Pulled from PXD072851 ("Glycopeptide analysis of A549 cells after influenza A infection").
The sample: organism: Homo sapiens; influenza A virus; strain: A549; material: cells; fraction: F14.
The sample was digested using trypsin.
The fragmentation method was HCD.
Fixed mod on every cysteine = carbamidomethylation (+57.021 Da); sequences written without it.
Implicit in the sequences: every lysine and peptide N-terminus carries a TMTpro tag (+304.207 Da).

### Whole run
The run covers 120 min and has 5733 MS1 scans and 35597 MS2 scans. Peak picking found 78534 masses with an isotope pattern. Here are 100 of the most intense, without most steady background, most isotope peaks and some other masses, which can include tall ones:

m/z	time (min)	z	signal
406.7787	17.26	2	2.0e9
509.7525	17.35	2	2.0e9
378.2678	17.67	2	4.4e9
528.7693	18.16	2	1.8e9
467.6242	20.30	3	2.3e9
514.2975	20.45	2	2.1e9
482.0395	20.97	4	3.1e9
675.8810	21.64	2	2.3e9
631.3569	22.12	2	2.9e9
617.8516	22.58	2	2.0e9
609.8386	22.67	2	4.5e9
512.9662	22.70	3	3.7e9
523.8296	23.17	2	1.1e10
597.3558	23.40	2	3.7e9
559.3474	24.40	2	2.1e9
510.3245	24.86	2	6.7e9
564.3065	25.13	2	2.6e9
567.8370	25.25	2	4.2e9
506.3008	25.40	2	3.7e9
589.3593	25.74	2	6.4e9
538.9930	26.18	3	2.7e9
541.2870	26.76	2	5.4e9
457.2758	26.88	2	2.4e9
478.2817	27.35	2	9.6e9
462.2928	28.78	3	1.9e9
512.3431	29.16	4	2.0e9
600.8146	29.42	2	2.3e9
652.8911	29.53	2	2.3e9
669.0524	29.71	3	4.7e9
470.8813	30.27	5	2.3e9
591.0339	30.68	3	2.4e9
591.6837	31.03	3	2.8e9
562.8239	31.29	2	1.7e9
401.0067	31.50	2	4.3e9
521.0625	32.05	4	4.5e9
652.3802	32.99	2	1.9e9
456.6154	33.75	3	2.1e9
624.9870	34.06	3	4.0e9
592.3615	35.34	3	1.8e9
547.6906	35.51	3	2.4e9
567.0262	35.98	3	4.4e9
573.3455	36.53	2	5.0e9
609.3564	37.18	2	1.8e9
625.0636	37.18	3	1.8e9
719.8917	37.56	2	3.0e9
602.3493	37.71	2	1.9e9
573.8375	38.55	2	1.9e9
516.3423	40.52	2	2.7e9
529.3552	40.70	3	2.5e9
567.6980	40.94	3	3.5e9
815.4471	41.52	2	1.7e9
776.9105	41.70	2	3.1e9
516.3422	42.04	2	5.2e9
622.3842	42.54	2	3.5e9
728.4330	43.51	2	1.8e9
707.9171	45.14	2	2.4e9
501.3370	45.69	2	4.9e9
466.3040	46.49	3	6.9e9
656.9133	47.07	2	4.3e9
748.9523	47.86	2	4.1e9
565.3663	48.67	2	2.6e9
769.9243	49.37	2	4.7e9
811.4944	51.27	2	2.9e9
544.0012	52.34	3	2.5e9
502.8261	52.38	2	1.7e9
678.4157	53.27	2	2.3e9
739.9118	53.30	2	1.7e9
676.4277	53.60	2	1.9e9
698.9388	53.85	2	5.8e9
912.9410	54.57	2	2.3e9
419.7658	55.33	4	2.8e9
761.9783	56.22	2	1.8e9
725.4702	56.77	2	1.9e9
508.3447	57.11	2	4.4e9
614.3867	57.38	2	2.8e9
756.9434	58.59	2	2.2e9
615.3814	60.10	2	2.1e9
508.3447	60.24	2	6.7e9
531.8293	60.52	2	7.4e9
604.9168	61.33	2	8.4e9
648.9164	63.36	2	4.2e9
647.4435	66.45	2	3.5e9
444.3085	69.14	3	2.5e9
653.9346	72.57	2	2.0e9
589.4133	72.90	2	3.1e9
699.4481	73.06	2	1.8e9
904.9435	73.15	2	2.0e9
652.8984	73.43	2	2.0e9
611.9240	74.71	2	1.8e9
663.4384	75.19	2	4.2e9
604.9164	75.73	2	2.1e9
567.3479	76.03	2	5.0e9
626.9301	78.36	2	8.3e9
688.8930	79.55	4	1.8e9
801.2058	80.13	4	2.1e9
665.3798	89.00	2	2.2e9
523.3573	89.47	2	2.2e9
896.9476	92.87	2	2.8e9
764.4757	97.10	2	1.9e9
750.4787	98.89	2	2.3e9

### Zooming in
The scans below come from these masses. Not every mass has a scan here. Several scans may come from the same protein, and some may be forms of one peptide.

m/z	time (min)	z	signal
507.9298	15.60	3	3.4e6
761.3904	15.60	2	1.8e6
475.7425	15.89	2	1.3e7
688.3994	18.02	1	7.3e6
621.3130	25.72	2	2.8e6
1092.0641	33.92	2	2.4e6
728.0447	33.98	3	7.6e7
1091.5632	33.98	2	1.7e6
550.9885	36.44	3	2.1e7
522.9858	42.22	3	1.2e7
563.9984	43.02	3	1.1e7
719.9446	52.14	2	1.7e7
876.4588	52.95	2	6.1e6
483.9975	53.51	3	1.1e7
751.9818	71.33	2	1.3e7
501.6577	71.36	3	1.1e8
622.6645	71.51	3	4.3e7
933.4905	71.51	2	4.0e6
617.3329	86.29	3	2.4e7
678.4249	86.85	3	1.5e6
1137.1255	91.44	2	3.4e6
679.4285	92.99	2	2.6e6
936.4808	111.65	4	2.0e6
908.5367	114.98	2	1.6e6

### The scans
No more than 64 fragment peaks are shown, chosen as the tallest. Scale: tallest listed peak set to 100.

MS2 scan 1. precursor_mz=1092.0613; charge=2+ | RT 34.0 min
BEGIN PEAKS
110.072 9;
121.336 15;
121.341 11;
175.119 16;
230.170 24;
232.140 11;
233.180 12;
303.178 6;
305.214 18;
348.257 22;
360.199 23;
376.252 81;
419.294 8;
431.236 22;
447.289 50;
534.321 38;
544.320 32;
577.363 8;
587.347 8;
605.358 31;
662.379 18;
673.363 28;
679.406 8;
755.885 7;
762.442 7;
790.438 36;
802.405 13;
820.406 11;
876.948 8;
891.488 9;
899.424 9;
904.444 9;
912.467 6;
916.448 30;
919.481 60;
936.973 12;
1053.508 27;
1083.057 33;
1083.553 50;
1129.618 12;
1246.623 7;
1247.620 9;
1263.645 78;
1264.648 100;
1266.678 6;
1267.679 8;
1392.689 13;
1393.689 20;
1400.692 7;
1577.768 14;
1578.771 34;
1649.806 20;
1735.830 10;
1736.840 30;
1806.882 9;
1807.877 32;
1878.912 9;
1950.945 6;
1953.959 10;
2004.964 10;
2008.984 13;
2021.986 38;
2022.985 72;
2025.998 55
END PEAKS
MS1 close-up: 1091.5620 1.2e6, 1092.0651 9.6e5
Likeliest peptide: AASAGQEPLHNEELAGAGR at M+1, 99%
Fragment ions:
y12 M+1	1264.65
b1	376.25
y12	1263.65
b7	919.48
precursor-NH3++ M+1	1083.55
b2	447.29
b3	534.32
b6	790.44
y15 M+1	1578.77
precursor-NH3++	1083.06
y6	544.32
y18 M+1	1807.88
b4	605.36
y9	916.45
y17 M+1	1736.84
y7	673.36
y10	1053.51
y4	360.20
y5	431.24
a1	348.26
y13 M+1	1393.69
cleaved tag	305.21
b5	662.38
y1	175.12
y15	1577.77
y8	802.41
y13	1392.69
b9	1129.62
y2	232.14
y17	1735.83
a7	891.49
y12-NH3 M+1	1247.62
y18	1806.88
y9-NH3	899.42
imm. H	110.07
b4-H2O	587.35
b10 M+1	1267.68
a2	419.29
a4	577.36
a6	762.44
y12-NH3	1246.62
b10	1266.68
y3	303.18

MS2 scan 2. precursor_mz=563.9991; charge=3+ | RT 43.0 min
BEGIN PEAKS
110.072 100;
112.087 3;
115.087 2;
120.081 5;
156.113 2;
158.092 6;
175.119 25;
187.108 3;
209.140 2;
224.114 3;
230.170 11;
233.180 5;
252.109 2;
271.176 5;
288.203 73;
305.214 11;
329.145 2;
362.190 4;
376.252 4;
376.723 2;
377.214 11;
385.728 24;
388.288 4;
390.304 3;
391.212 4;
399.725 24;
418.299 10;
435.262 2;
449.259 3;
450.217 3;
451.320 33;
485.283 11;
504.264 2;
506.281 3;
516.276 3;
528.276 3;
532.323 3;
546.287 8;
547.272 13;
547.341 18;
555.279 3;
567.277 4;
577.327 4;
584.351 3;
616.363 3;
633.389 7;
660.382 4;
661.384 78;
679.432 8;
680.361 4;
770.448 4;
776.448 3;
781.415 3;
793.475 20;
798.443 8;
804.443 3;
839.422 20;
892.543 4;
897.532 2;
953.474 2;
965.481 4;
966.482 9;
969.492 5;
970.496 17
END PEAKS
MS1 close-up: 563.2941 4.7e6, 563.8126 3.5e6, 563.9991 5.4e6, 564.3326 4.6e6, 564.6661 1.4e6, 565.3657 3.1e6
Likeliest peptide: LENHVNDIK, 99%
Fragment ions:
imm. H	110.07
b3	661.38
y1	451.32
b4++	399.73
y4	793.48
b2	547.34
cleaved tag	305.21
b1	418.30
b4	798.44
y3	679.43
a3	633.39
y5	892.54
a4	770.45
b4-NH3++	391.21
b7-NH3++	555.28
NH-CO internal	224.11
y4-NH3	776.45
a1	390.30
b6++	506.28
b5++	449.26
b4-NH3	781.42
NH internal	252.11
VND internal	329.15

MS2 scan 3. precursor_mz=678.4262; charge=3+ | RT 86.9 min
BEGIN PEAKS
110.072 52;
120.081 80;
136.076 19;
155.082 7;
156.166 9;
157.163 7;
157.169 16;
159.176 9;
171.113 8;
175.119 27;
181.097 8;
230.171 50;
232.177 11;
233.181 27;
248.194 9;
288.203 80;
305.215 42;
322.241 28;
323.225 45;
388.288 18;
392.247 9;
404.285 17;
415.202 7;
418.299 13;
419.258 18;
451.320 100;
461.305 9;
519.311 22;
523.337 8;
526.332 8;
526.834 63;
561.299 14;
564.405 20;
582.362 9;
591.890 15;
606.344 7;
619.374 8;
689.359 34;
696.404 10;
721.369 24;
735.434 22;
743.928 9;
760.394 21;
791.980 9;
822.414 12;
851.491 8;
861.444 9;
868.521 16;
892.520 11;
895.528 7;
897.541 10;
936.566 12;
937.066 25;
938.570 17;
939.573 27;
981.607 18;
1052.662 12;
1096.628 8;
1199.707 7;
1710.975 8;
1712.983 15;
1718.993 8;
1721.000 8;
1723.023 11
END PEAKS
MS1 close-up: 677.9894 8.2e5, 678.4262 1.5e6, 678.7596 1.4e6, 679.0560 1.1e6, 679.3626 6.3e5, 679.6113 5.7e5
Likeliest peptide: SKLDIW[Trp->Kynurenin]NIK, 90%
Fragment ions:
y1	451.32
b4++	526.83
cleaved tag	305.22
b7++	735.43
y2	564.41
y5	981.61
y4	868.52
b4	1052.66
b1	392.25
b8++	791.98
y6	1096.63
y4-NH3	851.49

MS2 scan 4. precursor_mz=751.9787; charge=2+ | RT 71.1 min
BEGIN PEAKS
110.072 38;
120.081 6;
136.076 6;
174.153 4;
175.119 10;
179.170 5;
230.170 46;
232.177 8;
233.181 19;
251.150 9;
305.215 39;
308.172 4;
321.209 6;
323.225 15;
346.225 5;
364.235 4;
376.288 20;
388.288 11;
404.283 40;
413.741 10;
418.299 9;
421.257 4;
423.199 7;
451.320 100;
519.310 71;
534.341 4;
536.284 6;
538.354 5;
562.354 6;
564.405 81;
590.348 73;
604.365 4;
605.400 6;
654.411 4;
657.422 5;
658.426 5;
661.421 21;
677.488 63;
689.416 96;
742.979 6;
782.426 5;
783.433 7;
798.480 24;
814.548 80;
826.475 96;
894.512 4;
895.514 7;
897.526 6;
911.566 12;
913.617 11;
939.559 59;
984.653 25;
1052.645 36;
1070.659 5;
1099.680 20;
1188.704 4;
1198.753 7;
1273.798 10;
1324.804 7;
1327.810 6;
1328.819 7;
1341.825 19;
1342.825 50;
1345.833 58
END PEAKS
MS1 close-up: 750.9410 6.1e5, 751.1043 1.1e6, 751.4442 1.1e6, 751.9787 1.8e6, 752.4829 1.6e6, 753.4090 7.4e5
Likeliest peptide: VDAVHLLK, 99%
Fragment ions:
y1	451.32
b4	689.42
b5	826.48
y2	564.41
y4	814.55
b3	590.35
b2	519.31
y3	677.49
b6	939.56
b1	404.28
cleaved tag	305.22
imm. H	110.07
b7	1052.65
y6	984.65
a5	798.48
a4	661.42
y7	1099.68
a1	376.29
a6	911.57
y5	913.62
b5++	413.74
HL internal	251.15
DAVH internal	423.20
a3	562.35
precursor-H2O++	742.98
AVHL internal	421.26
HLL internal	364.24
AVH internal	308.17

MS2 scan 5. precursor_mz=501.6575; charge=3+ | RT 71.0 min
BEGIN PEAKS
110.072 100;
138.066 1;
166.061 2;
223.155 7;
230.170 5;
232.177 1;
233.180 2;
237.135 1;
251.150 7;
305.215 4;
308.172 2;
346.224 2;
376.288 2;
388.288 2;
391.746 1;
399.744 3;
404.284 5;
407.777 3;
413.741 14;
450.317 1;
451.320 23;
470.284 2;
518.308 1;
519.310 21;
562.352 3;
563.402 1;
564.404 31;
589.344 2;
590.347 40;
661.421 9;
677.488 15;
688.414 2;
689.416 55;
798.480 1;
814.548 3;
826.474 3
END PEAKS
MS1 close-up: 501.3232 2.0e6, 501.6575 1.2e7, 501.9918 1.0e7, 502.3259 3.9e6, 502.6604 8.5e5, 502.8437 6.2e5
The same neutral mass as scan 4, at another charge and at about the same time. Recurring here: scan 4's b3, b4, b5, b5++, y1, y2, y3 and y4.
Likeliest peptide: VDAVHLLK, 99%
Fragment ions:
imm. H	110.07
b4	689.42
b3	590.35
y2	564.40
y1	451.32
b2	519.31
y3	677.49
b5++	413.74
a4	661.42
HL internal	251.15
HL-CO internal	223.16
b1	404.28
cleaved tag	305.22
y4	814.55
a3	562.35
y4++	407.78
b5	826.47
AVH internal	308.17
b6++	470.28
a1	376.29
VH internal	237.14
a5	798.48

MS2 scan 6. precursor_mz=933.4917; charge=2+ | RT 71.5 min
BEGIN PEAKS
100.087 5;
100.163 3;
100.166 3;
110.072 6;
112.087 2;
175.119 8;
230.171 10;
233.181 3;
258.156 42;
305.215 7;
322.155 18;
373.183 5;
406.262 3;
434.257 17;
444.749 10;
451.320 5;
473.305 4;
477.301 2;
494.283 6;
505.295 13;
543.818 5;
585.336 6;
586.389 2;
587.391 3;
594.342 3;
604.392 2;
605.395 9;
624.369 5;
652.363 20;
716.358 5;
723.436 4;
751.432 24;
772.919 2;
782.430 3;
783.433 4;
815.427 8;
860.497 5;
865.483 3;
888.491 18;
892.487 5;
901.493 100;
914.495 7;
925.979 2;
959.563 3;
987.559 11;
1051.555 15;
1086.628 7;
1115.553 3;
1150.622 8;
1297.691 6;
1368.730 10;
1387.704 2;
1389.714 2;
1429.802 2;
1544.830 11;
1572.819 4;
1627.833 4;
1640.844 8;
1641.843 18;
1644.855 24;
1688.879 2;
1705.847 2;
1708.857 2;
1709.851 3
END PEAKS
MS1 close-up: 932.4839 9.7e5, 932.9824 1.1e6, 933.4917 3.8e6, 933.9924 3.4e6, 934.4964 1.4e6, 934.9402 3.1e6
Likeliest peptide: EAFVHVVTLEDM[Oxidation]R, 99%
Fragment ions:
precursor-CH4SO++	901.49
y2-CH4SO	258.16
b4	751.43
b3	652.36
y2	322.16
b5	888.49
b1	434.26
y9-CH4SO	1051.56
b2	505.30
b6	987.56
b11	1544.83
y12-CH4SO	1368.73
y7-CH4SO	815.43
y1	175.12
y10-CH4SO	1150.62
y8-CH4SO	914.50
b7	1086.63
cleaved tag	305.22
y11-CH4SO	1297.69
b8-H2O++	585.34
imm. H	110.07
b6++	494.28
y3-CH4SO	373.18
a3	624.37
a5	860.50
b7++	543.82
y6-CH4SO	716.36
a4	723.44
a6	959.56
a1	406.26
b8++	594.34
y9	1115.55
imm. R-NH3	112.09
a2	477.30
b10	1429.80
b11++	772.92

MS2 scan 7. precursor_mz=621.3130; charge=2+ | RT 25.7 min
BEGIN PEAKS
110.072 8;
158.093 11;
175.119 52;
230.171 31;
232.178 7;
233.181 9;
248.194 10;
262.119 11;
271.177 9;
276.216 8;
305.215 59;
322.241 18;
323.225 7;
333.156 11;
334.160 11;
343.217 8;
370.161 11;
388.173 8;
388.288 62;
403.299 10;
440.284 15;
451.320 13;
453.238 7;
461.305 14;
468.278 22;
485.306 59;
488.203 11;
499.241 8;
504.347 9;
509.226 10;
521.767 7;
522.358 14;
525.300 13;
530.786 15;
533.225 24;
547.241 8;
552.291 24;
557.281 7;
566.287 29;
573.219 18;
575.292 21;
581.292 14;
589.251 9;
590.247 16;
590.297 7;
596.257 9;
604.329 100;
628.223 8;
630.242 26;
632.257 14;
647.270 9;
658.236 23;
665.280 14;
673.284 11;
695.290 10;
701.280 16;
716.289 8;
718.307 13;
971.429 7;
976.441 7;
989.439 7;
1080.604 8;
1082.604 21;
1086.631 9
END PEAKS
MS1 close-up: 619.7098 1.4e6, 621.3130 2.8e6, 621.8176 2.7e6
Likeliest peptide: none found

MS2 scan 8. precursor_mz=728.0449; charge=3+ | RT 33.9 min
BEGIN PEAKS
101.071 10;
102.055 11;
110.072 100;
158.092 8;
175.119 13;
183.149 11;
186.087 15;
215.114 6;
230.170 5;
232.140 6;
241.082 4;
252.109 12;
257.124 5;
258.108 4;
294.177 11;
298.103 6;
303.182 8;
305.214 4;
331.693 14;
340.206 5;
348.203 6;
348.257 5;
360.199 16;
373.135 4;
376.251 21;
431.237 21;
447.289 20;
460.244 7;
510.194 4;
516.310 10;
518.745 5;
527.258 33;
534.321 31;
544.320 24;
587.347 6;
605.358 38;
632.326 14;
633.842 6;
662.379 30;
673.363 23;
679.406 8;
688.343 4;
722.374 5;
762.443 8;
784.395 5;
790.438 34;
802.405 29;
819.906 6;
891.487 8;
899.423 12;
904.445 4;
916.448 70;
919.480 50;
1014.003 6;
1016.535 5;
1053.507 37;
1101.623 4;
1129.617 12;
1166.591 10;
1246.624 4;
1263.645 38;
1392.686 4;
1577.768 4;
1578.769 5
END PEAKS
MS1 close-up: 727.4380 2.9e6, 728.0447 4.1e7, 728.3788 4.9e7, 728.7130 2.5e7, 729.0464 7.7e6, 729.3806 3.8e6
Likeliest peptide: AASAGQEPLHNEELAGAGR, 99%
Fragment ions:
imm. H	110.07
y9	916.45
b7	919.48
b4	605.36
y12	1263.65
y10	1053.51
b6	790.44
y10++	527.26
b3	534.32
b5	662.38
y8	802.41
y6	544.32
y7	673.36
y5	431.24
b1	376.25
b2	447.29
y4	360.20
GQ internal	186.09
y12++	632.33
y1	175.12
b9	1129.62
HN internal	252.11
y9-NH3	899.42
imm. E	102.06
imm. Q	101.07
b3-H2O	516.31
y11	1166.59
a7	891.49
a6	762.44
y1-NH3	158.09
b4-H2O	587.35
b13++	819.91
y2	232.14
y2-NH3	215.11
PLH internal	348.20
b10++	633.84
precursor-NH3+++	722.37
b8	1016.54
y10-NH3++	518.75
AGQ internal	257.12
y15 M+1	1578.77
a1	348.26
y8-H2O	784.40
QE internal	258.11
y12-NH3	1246.62
y13	1392.69
HNEE internal	510.19
cleaved tag	305.21
a9	1101.62
y15	1577.77
NEE internal	373.14

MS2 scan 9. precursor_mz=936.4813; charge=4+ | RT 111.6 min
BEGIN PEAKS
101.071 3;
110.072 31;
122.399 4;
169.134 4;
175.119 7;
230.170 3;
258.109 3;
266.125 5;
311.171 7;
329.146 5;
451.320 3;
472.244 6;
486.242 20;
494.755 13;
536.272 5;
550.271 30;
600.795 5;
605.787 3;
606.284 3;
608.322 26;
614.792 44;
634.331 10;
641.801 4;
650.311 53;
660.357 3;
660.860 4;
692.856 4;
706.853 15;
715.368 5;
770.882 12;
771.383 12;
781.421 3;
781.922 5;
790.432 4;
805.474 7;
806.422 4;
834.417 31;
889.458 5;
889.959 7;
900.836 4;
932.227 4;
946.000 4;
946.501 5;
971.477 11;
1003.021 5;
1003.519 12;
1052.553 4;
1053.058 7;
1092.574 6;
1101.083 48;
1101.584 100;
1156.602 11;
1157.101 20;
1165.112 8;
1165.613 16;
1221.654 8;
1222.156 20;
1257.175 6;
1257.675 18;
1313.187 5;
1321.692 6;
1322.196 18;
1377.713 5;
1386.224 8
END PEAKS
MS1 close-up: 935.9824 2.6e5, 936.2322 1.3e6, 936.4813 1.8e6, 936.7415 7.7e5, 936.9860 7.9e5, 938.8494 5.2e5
Likeliest peptide: SSEPEHQEALQPVNLSELESIVTERPQFSR at M+2, 95%
Fragment ions:
y9-H2O	1101.58
b9++	650.31
y19++	1101.08
b8++	614.79
imm. H	110.07
b5	834.42
b7++	550.27
b3	608.32
y21++ M+1	1222.16
y20-NH3++ M+1	1157.10
b6++	486.24
y23++ M+1	1322.20
y22++ M+1	1257.68
y20++ M+1	1165.61
b10++	706.85
y17++ M+1	1003.52
b11++ M+1	771.38
b11++	770.88
y20-NH3++	1156.60
b6	971.48
y5	634.33
y20++	1165.11
y21++	1221.65
y18++ M+1	1053.06
y1	175.12
y15++ M+1	889.96
PVN internal	311.17
y22++	1257.18
y23++	1321.69
y19-NH3++	1092.57
HQ internal	266.13
y15++	889.46
y23-NH3++	1313.19
QEA internal	329.15
y13++ M+1	781.92
y16++ M+1	946.50
y17++	1003.02
y11++ M+1	660.86
y6	790.43
a5	806.42
b9-NH3++	641.80
y18++	1052.55
y16++	946.00
y13++	781.42
imm. Q	101.07
b8-NH3++	606.28
y11++	660.36
QE internal	258.11
b8-H2O++	605.79

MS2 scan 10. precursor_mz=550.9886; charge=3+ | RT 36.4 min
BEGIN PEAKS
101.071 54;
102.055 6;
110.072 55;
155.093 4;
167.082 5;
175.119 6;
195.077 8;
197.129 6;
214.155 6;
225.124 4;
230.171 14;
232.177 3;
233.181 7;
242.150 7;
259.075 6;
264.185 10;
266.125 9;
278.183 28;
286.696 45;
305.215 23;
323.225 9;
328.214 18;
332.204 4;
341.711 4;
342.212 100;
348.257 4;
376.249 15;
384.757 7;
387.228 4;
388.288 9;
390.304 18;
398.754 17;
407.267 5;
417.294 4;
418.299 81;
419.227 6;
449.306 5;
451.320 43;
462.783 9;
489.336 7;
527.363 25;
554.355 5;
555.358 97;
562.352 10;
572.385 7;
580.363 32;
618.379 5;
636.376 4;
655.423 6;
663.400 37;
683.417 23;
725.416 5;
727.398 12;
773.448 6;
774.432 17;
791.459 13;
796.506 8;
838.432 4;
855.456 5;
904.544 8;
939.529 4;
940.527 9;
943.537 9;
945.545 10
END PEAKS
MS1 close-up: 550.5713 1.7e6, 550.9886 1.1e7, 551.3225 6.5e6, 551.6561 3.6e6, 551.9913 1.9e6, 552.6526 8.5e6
Likeliest peptide: LHQLQM[Oxidation]EK, 99%
Fragment ions:
b3++	342.21
b2	555.36
b1	418.30
imm. H	110.07
imm. Q	101.07
y1	451.32
y3-CH4SO	663.40
y2	580.36
b2++	278.18
a2	527.36
b3	683.42
cleaved tag	305.22
a1	390.30
b4++	398.75
y4-CH4SO	791.46
y3	727.40
y2-H2O	562.35
HQ internal	266.13
b5++	462.78
y5-CH4SO	904.54
b4	796.51
QL internal	242.15
QL-CO internal	214.16
imm. E	102.06
y4-H2O++	419.23
a3	655.42
y4	855.46
y4-NH3	838.43

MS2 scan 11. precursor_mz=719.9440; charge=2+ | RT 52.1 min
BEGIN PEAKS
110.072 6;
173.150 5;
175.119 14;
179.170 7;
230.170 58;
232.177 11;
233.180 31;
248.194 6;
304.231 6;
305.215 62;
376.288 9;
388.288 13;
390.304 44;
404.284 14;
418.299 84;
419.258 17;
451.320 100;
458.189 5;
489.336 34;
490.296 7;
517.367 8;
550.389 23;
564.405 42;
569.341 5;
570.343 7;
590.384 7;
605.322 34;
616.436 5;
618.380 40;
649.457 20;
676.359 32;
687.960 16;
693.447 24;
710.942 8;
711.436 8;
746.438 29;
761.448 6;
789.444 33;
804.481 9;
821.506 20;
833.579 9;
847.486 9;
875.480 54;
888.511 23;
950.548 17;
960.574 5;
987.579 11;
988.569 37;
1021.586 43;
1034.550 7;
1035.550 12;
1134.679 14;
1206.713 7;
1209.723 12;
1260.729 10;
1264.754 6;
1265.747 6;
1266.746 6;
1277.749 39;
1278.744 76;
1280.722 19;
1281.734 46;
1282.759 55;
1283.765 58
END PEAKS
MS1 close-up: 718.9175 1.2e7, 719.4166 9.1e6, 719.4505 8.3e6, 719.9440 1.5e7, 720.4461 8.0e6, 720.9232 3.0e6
Likeliest peptide: IAEQELK, 99%
Fragment ions:
y1	451.32
b1	418.30
cleaved tag	305.22
b5	875.48
a1	390.30
y6	1021.59
y2	564.41
b3	618.38
b6	988.57
b2	489.34
b4	746.44
y3	693.45
y4	821.51
y5	950.55
y4-NH3	804.48
a5	847.49
precursor-NH3++	711.44
precursor-H2O++	710.94
a3	590.38
a6	960.57
AEQE internal	458.19

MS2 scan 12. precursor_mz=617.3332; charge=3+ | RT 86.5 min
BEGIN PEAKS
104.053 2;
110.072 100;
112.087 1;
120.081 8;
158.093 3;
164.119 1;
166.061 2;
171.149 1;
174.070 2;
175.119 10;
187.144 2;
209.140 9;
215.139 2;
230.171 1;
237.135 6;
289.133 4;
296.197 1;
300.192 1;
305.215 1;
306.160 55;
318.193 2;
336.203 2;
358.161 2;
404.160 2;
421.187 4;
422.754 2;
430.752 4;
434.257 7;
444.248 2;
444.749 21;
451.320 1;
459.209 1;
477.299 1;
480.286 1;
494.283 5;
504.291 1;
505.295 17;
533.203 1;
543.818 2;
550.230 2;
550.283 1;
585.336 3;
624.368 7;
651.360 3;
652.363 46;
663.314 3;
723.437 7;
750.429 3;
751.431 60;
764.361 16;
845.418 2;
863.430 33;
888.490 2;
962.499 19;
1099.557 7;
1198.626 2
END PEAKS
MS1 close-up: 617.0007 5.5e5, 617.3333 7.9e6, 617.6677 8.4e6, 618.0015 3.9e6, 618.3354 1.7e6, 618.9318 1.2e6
Compared with scan 6, this peptide measures about 15.99 Da lighter. Recurring here: that scan's b1, b2, b3, b4, b5, b6++, b7++ and y1. Moved by the same mass: that scan's y2 to 306.16, y9 to 1099.56.
Likeliest peptide: EAFVHVVTLEDMR, 99%
Fragment ions:
imm. H	110.07
b4	751.43
y2	306.16
b3	652.36
y7	863.43
b5++	444.75
y8	962.50
b2	505.30
y6	764.36
y1	175.12
VH-CO internal	209.14
imm. F	120.08
a4	723.44
y9	1099.56
a3	624.37
b1	434.26
VH internal	237.14
b6++	494.28
y2-NH3	289.13
y3	421.19
y5	663.31
y1-NH3	158.09
b8-H2O++	585.34
TL internal	215.14
VHV internal	336.20
b5	888.49
y7-H2O	845.42
LED internal	358.16
b7++	543.82
y3-NH3	404.16
TL-CO internal	187.14
y4	550.23
y10	1198.63
imm. M	104.05
TLED internal	459.21
y9++	550.28
imm. R-NH3	112.09
VVT internal	300.19
y4-NH3	533.20
a2	477.30
cleaved tag	305.22

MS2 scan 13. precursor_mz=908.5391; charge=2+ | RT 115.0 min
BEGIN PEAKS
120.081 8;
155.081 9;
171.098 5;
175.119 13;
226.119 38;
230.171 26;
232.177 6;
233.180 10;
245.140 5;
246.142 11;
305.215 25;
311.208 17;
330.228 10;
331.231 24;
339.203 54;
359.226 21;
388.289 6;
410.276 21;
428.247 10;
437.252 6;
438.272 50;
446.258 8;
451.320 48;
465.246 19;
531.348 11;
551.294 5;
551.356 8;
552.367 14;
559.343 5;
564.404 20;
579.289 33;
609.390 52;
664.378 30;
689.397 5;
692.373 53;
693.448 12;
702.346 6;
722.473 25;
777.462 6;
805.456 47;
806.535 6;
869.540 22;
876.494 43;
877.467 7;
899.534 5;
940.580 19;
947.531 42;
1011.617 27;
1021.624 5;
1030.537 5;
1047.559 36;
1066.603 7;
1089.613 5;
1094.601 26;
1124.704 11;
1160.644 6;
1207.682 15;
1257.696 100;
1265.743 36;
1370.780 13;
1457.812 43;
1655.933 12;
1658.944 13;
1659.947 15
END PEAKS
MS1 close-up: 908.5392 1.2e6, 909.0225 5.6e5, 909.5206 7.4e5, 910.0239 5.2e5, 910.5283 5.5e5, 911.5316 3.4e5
Likeliest peptide: CNIIAAFIGTK, 99%
Fragment ions:
b3	692.37
y3	609.39
y1	451.32
b4	805.46
b5	876.49
b6	947.53
b2	579.29
a3	664.38
y7	1011.62
b7	1094.60
cleaved tag	305.22
y4	722.47
y5	869.54
b1	465.25
y6	940.58
b8	1207.68
y2	552.37
y8	1124.70
imm. F	120.08
a7	1066.60
a1	437.25
a4	777.46
precursor-H2O++	899.53
a2	551.29

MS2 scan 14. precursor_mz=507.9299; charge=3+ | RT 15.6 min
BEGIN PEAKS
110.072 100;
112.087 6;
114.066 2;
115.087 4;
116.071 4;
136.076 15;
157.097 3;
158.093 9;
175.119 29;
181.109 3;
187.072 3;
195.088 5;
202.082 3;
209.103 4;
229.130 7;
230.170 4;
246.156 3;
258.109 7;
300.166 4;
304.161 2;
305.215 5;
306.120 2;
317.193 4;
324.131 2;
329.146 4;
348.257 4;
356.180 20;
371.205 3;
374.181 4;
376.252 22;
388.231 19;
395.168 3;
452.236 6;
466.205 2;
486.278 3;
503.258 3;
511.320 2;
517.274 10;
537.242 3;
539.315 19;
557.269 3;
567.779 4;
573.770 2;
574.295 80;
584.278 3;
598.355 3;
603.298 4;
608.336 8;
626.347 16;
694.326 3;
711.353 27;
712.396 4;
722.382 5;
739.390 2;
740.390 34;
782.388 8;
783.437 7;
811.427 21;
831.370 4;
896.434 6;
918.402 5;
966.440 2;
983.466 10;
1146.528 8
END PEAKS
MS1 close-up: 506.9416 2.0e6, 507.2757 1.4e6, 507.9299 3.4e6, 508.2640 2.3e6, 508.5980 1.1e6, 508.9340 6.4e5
Likeliest peptide: AYSNAHGEAAAR, 99%
Fragment ions:
imm. H	110.07
y6	574.30
b4	740.39
y1	175.12
y7	711.35
b1	376.25
b5	811.43
y7++	356.18
y4	388.23
b2	539.32
b3	626.35
imm. Y	136.08
y5	517.27
y10	983.47
y1-NH3	158.09
y8	782.39
b3-H2O	608.34
y11	1146.53
y2-NH3	229.13
a5	783.44
GEA internal	258.11
y9	896.43
imm. R-NH3	112.09
cleaved tag	305.22
HG internal	195.09
b4-H2O	722.38
b8++	567.78
AH internal	209.10
a4	712.40
y3-NH3	300.17
a1	348.26
b9++	603.30
GEAA internal	329.15
y3	317.19
GE internal	187.07
SN internal	202.08
y6-NH3	557.27
y7-NH3	694.33
b7++	503.26
AHGE internal	395.17
AH-CO internal	181.11
y4-NH3	371.21
a3	598.36
y2	246.16
a2	511.32
HGE internal	324.13
y10-NH3	966.44
y11++	573.77
HGE-H2O internal	306.12

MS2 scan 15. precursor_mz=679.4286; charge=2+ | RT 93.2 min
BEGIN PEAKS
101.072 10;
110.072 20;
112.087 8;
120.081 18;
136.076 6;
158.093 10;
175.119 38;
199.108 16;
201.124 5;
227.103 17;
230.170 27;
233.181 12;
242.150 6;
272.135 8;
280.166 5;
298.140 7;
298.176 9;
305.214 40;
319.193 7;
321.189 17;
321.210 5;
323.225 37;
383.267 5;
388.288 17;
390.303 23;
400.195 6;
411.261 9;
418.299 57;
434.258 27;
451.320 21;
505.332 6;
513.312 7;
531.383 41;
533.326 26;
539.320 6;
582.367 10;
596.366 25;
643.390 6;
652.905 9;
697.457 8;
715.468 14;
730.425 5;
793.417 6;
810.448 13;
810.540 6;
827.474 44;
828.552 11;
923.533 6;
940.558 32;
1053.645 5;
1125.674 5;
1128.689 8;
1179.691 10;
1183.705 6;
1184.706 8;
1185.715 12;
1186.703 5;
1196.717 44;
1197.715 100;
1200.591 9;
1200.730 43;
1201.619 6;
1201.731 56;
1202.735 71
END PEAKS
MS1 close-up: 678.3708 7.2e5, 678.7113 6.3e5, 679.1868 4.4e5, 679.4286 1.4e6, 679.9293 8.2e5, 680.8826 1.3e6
Likeliest peptide: ILPSLLQNR, 99%
Fragment ions:
b1	418.30
y7	827.47
b2	531.38
cleaved tag	305.21
y1	175.12
y8	940.56
a1	390.30
b4	715.47
y7-NH3	810.45
b5	828.55
imm. Q	101.07
y1-NH3	158.09
LPSL internal	411.26
LPS internal	298.18
y2-NH3	272.14
b4-H2O	697.46
imm. R-NH3	112.09
y3-NH3	400.20
PSLLQ internal	539.32
b5-H2O	810.54
y8-NH3	923.53
y5	643.39
LPS-H2O internal	280.17
y6	730.43

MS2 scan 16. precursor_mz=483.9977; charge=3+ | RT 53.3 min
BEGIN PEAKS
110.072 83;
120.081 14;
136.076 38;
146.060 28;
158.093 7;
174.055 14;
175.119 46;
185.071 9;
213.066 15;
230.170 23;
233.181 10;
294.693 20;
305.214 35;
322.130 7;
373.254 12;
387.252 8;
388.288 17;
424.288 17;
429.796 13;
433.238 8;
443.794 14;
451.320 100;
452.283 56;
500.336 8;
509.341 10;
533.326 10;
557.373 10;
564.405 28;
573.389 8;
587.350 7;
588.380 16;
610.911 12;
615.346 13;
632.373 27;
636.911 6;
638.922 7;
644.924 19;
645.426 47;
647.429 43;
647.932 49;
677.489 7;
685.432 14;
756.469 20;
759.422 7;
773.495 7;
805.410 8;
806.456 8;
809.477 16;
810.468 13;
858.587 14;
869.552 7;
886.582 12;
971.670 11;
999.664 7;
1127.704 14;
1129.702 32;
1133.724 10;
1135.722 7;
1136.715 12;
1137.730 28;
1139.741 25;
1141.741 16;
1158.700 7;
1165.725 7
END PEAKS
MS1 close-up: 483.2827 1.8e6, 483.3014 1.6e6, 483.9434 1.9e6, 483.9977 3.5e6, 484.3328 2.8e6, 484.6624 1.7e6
Likeliest peptide: RIQALLK, 35%; RLQALLK, 35%; RLQAIIK, 10%
These differ only by I and L, which have the same mass.
Fragment ions under the best match:
y1	451.32
cleaved tag	305.21
y2	564.41
b4-NH3	756.47
b5++	443.79
a5	858.59
b3-NH3	685.43
b5	886.58
a6	971.67
b2-NH3	557.37
b4++	387.25
b6++	500.34
b5-NH3	869.55
b6	999.66
b4	773.50
y3	677.49

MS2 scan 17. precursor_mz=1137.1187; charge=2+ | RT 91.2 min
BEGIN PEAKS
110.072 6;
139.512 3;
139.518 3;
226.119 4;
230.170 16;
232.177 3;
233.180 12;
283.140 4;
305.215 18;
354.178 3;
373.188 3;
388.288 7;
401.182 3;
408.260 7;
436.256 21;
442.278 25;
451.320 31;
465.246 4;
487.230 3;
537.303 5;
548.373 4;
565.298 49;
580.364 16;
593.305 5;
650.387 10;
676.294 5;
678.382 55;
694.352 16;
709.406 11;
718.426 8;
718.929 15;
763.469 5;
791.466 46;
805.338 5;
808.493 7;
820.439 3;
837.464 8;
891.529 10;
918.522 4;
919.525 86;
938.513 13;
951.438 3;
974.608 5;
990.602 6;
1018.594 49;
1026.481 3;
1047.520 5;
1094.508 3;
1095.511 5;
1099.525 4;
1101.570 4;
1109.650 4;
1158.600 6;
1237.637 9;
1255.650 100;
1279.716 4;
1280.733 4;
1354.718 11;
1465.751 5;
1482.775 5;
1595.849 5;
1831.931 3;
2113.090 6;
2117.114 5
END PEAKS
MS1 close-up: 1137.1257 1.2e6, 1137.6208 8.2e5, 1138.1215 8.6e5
Likeliest peptide: MEIIQVPGYTQEEK, 99%
Fragment ions:
y8	1255.65
b5	919.53
b3	678.38
b6	1018.59
b2	565.30
b4	791.47
y1	451.32
b1	436.26
cleaved tag	305.22
y2	580.36
y5	938.51
y9	1354.72
y3	709.41
a5	891.53
a3	650.39
y8-H2O	1237.64
y4	837.46
a1	408.26
y7	1158.60
a6	990.60
y10-NH3	1465.75
a2	537.30
y10	1482.78
PGYTQE internal	676.29
a4	763.47
y11	1595.85
y6	1101.57
y4-NH3	820.44

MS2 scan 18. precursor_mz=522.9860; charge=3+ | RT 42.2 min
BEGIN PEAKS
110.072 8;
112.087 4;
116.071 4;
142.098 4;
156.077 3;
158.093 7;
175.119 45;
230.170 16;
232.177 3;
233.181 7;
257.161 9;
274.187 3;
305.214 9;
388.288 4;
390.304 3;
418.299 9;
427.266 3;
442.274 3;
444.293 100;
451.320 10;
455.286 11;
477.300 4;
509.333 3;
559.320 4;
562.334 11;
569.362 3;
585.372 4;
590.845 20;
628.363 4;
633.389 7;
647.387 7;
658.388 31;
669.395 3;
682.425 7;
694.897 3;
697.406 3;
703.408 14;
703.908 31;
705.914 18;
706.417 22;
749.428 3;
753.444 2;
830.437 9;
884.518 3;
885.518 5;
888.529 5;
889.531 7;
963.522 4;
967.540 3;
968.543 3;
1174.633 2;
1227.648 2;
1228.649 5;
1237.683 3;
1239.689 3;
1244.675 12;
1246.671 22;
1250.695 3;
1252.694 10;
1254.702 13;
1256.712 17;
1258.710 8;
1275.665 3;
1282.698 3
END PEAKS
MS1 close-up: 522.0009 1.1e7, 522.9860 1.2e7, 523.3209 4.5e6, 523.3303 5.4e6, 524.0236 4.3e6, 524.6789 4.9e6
Likeliest peptide: KGDVDGLVR, 99%
Fragment ions:
y4	444.29
y1	175.12
y6	658.39
b6++	590.85
b5++	562.33
b3++	455.29
cleaved tag	305.21
y2-NH3	257.16
y8	830.44
y1-NH3	158.09
b7++	647.39
imm. R-NH3	112.09
y5	559.32
y4-NH3	427.27
y2	274.19

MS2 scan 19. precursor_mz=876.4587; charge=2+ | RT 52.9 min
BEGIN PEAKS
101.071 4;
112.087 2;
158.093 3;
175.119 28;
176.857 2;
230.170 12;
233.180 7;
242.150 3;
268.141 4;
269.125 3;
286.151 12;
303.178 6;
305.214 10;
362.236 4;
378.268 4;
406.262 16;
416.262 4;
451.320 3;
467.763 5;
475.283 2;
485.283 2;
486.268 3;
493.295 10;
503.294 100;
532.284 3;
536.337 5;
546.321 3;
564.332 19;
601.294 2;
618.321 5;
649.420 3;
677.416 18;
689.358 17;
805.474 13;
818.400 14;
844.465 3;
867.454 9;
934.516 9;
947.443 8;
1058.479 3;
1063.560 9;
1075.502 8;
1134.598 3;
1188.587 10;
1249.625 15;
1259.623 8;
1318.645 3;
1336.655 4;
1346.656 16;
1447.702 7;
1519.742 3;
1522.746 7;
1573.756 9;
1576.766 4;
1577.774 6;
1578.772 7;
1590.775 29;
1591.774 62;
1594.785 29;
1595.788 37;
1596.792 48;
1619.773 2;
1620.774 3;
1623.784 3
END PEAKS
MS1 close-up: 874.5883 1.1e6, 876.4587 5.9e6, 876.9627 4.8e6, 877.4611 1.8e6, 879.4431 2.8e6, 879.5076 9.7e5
Likeliest peptide: TSALQEEADSIQR, 99%
Fragment ions:
y4	503.29
y1	175.12
b3	564.33
b4	677.42
y6	689.36
y12	1346.66
b1	406.26
b9	1249.63
y7	818.40
b5	805.47
y2-NH3	286.15
y10	1188.59
cleaved tag	305.21
b2	493.30
b6	934.52
b7	1063.56
precursor-H2O++	867.45
y8	947.44
y11	1259.62
y9	1075.50
y2	303.18
y5	618.32
a3	536.34
a1	378.27
y3	416.26
b10	1336.66
imm. Q	101.07
b10-H2O	1318.65
b8	1134.60
y9-NH3	1058.48
b3-H2O	546.32
y1-NH3	158.09
a4	649.42
y4-NH3	486.27
LQ internal	242.15
imm. R-NH3	112.09
y5-NH3	601.29
y4-H2O	485.28
b2-H2O	475.28

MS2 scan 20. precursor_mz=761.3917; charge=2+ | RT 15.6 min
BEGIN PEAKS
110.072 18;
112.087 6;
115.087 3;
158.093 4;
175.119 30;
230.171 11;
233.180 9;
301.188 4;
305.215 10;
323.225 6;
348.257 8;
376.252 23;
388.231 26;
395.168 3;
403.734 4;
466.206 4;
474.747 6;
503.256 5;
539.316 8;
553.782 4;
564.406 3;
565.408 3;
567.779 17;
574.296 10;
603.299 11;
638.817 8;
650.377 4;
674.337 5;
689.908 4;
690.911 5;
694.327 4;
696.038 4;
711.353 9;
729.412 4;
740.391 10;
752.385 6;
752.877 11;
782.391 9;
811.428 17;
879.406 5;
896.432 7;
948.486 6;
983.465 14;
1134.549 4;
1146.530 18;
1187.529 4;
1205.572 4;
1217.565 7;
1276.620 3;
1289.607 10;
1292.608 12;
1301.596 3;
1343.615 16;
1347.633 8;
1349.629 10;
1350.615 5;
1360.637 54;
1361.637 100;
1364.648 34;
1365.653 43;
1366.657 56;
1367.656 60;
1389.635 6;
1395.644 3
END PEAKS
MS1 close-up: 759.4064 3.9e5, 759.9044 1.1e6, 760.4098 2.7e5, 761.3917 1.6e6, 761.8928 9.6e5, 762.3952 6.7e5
The same neutral mass as scan 14, in a different charge state and at about the same time. Shared peaks include that scan's y1, y4, y6, y7, y8, y9, y10 and y11.
Likeliest peptide: AYSNAHGEAAAR, 99%
Fragment ions:
y1	175.12
y4	388.23
b1	376.25
imm. H	110.07
y11	1146.53
b8++	567.78
b5	811.43
y10	983.47
b9++	603.30
precursor-NH3++	752.88
cleaved tag	305.22
b4	740.39
y6	574.30
y7	711.35
y8	782.39
a1	348.26
b2	539.32
b10++	638.82
y9	896.43
precursor-H2O++	752.39
imm. R-NH3	112.09
b6++	474.75
b6	948.49
y9-NH3	879.41
b7++	503.26
b11++	674.34
b8	1134.55
y1-NH3	158.09
y7-NH3	694.33
b10	1276.62
AHGE internal	395.17

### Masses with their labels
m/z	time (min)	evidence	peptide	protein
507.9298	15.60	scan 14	AYSNAHGEAAAR	SYNE2
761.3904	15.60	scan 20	AYSNAHGEAAAR	SYNE2
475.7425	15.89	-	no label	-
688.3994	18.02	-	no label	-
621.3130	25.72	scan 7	no label	-
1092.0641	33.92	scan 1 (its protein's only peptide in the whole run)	AASAGQEPLHNEELAGAGR at M+1	DDRGK1 (rests on one peptide)
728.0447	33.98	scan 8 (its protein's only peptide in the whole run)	AASAGQEPLHNEELAGAGR	DDRGK1 (rests on one peptide)
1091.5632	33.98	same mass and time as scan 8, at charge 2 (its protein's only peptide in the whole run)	AASAGQEPLHNEELAGAGR	DDRGK1 (rests on one peptide)
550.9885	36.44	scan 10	LHQLQM[Oxidation]EK	SYNE2
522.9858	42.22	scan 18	KGDVDGLVR	SYNE2
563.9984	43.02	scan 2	LENHVNDIK	SYNE2
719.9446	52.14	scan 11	IAEQELK	SYNE2
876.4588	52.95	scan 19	TSALQEEADSIQR	SYNE2
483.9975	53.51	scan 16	RIQALLK (I or L uncertain)	SYNE2 (or a close relative)
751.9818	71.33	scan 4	VDAVHLLK	RBM12
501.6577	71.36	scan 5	VDAVHLLK	RBM12
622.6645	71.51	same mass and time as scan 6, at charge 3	EAFVHVVTLEDM[Oxidation]R	RBM12
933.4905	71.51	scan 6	EAFVHVVTLEDM[Oxidation]R	RBM12
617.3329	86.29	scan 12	EAFVHVVTLEDMR	RBM12
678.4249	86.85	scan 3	SKLDIW[Trp->Kynurenin]NIK	SYNE2
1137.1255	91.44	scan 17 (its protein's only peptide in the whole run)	MEIIQVPGYTQEEK	LONP2 (rests on one peptide)
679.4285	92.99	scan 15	ILPSLLQNR	SYNE2
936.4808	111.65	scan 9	SSEPEHQEALQPVNLSELESIVTERPQFSR at M+2	SYNE2
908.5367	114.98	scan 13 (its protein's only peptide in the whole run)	CNIIAAFIGTK	FAM76B (rests on one peptide)

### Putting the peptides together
- Scans 2, 3, 9, 10, 11, 14, 15, 16, 18, 19 and 20: 10 peptides of Nesprin-2 (SYNE2, Q8WXH0). These scans cover residues 248-254, 500-508, 1180-1188, 2952-2964, 4349-4378, 4800-4808, 4938-4944, 5051-5058, 5389-5400 and 5692-5700 of its 6885 residues. 1 of the peptides could also come from a close relative.
- Scans 4, 5, 6 and 12: 2 peptides of RNA-binding protein 12 (RBM12, Q9NTZ6). These scans cover residues 329-336 and 613-625 of its 932 residues.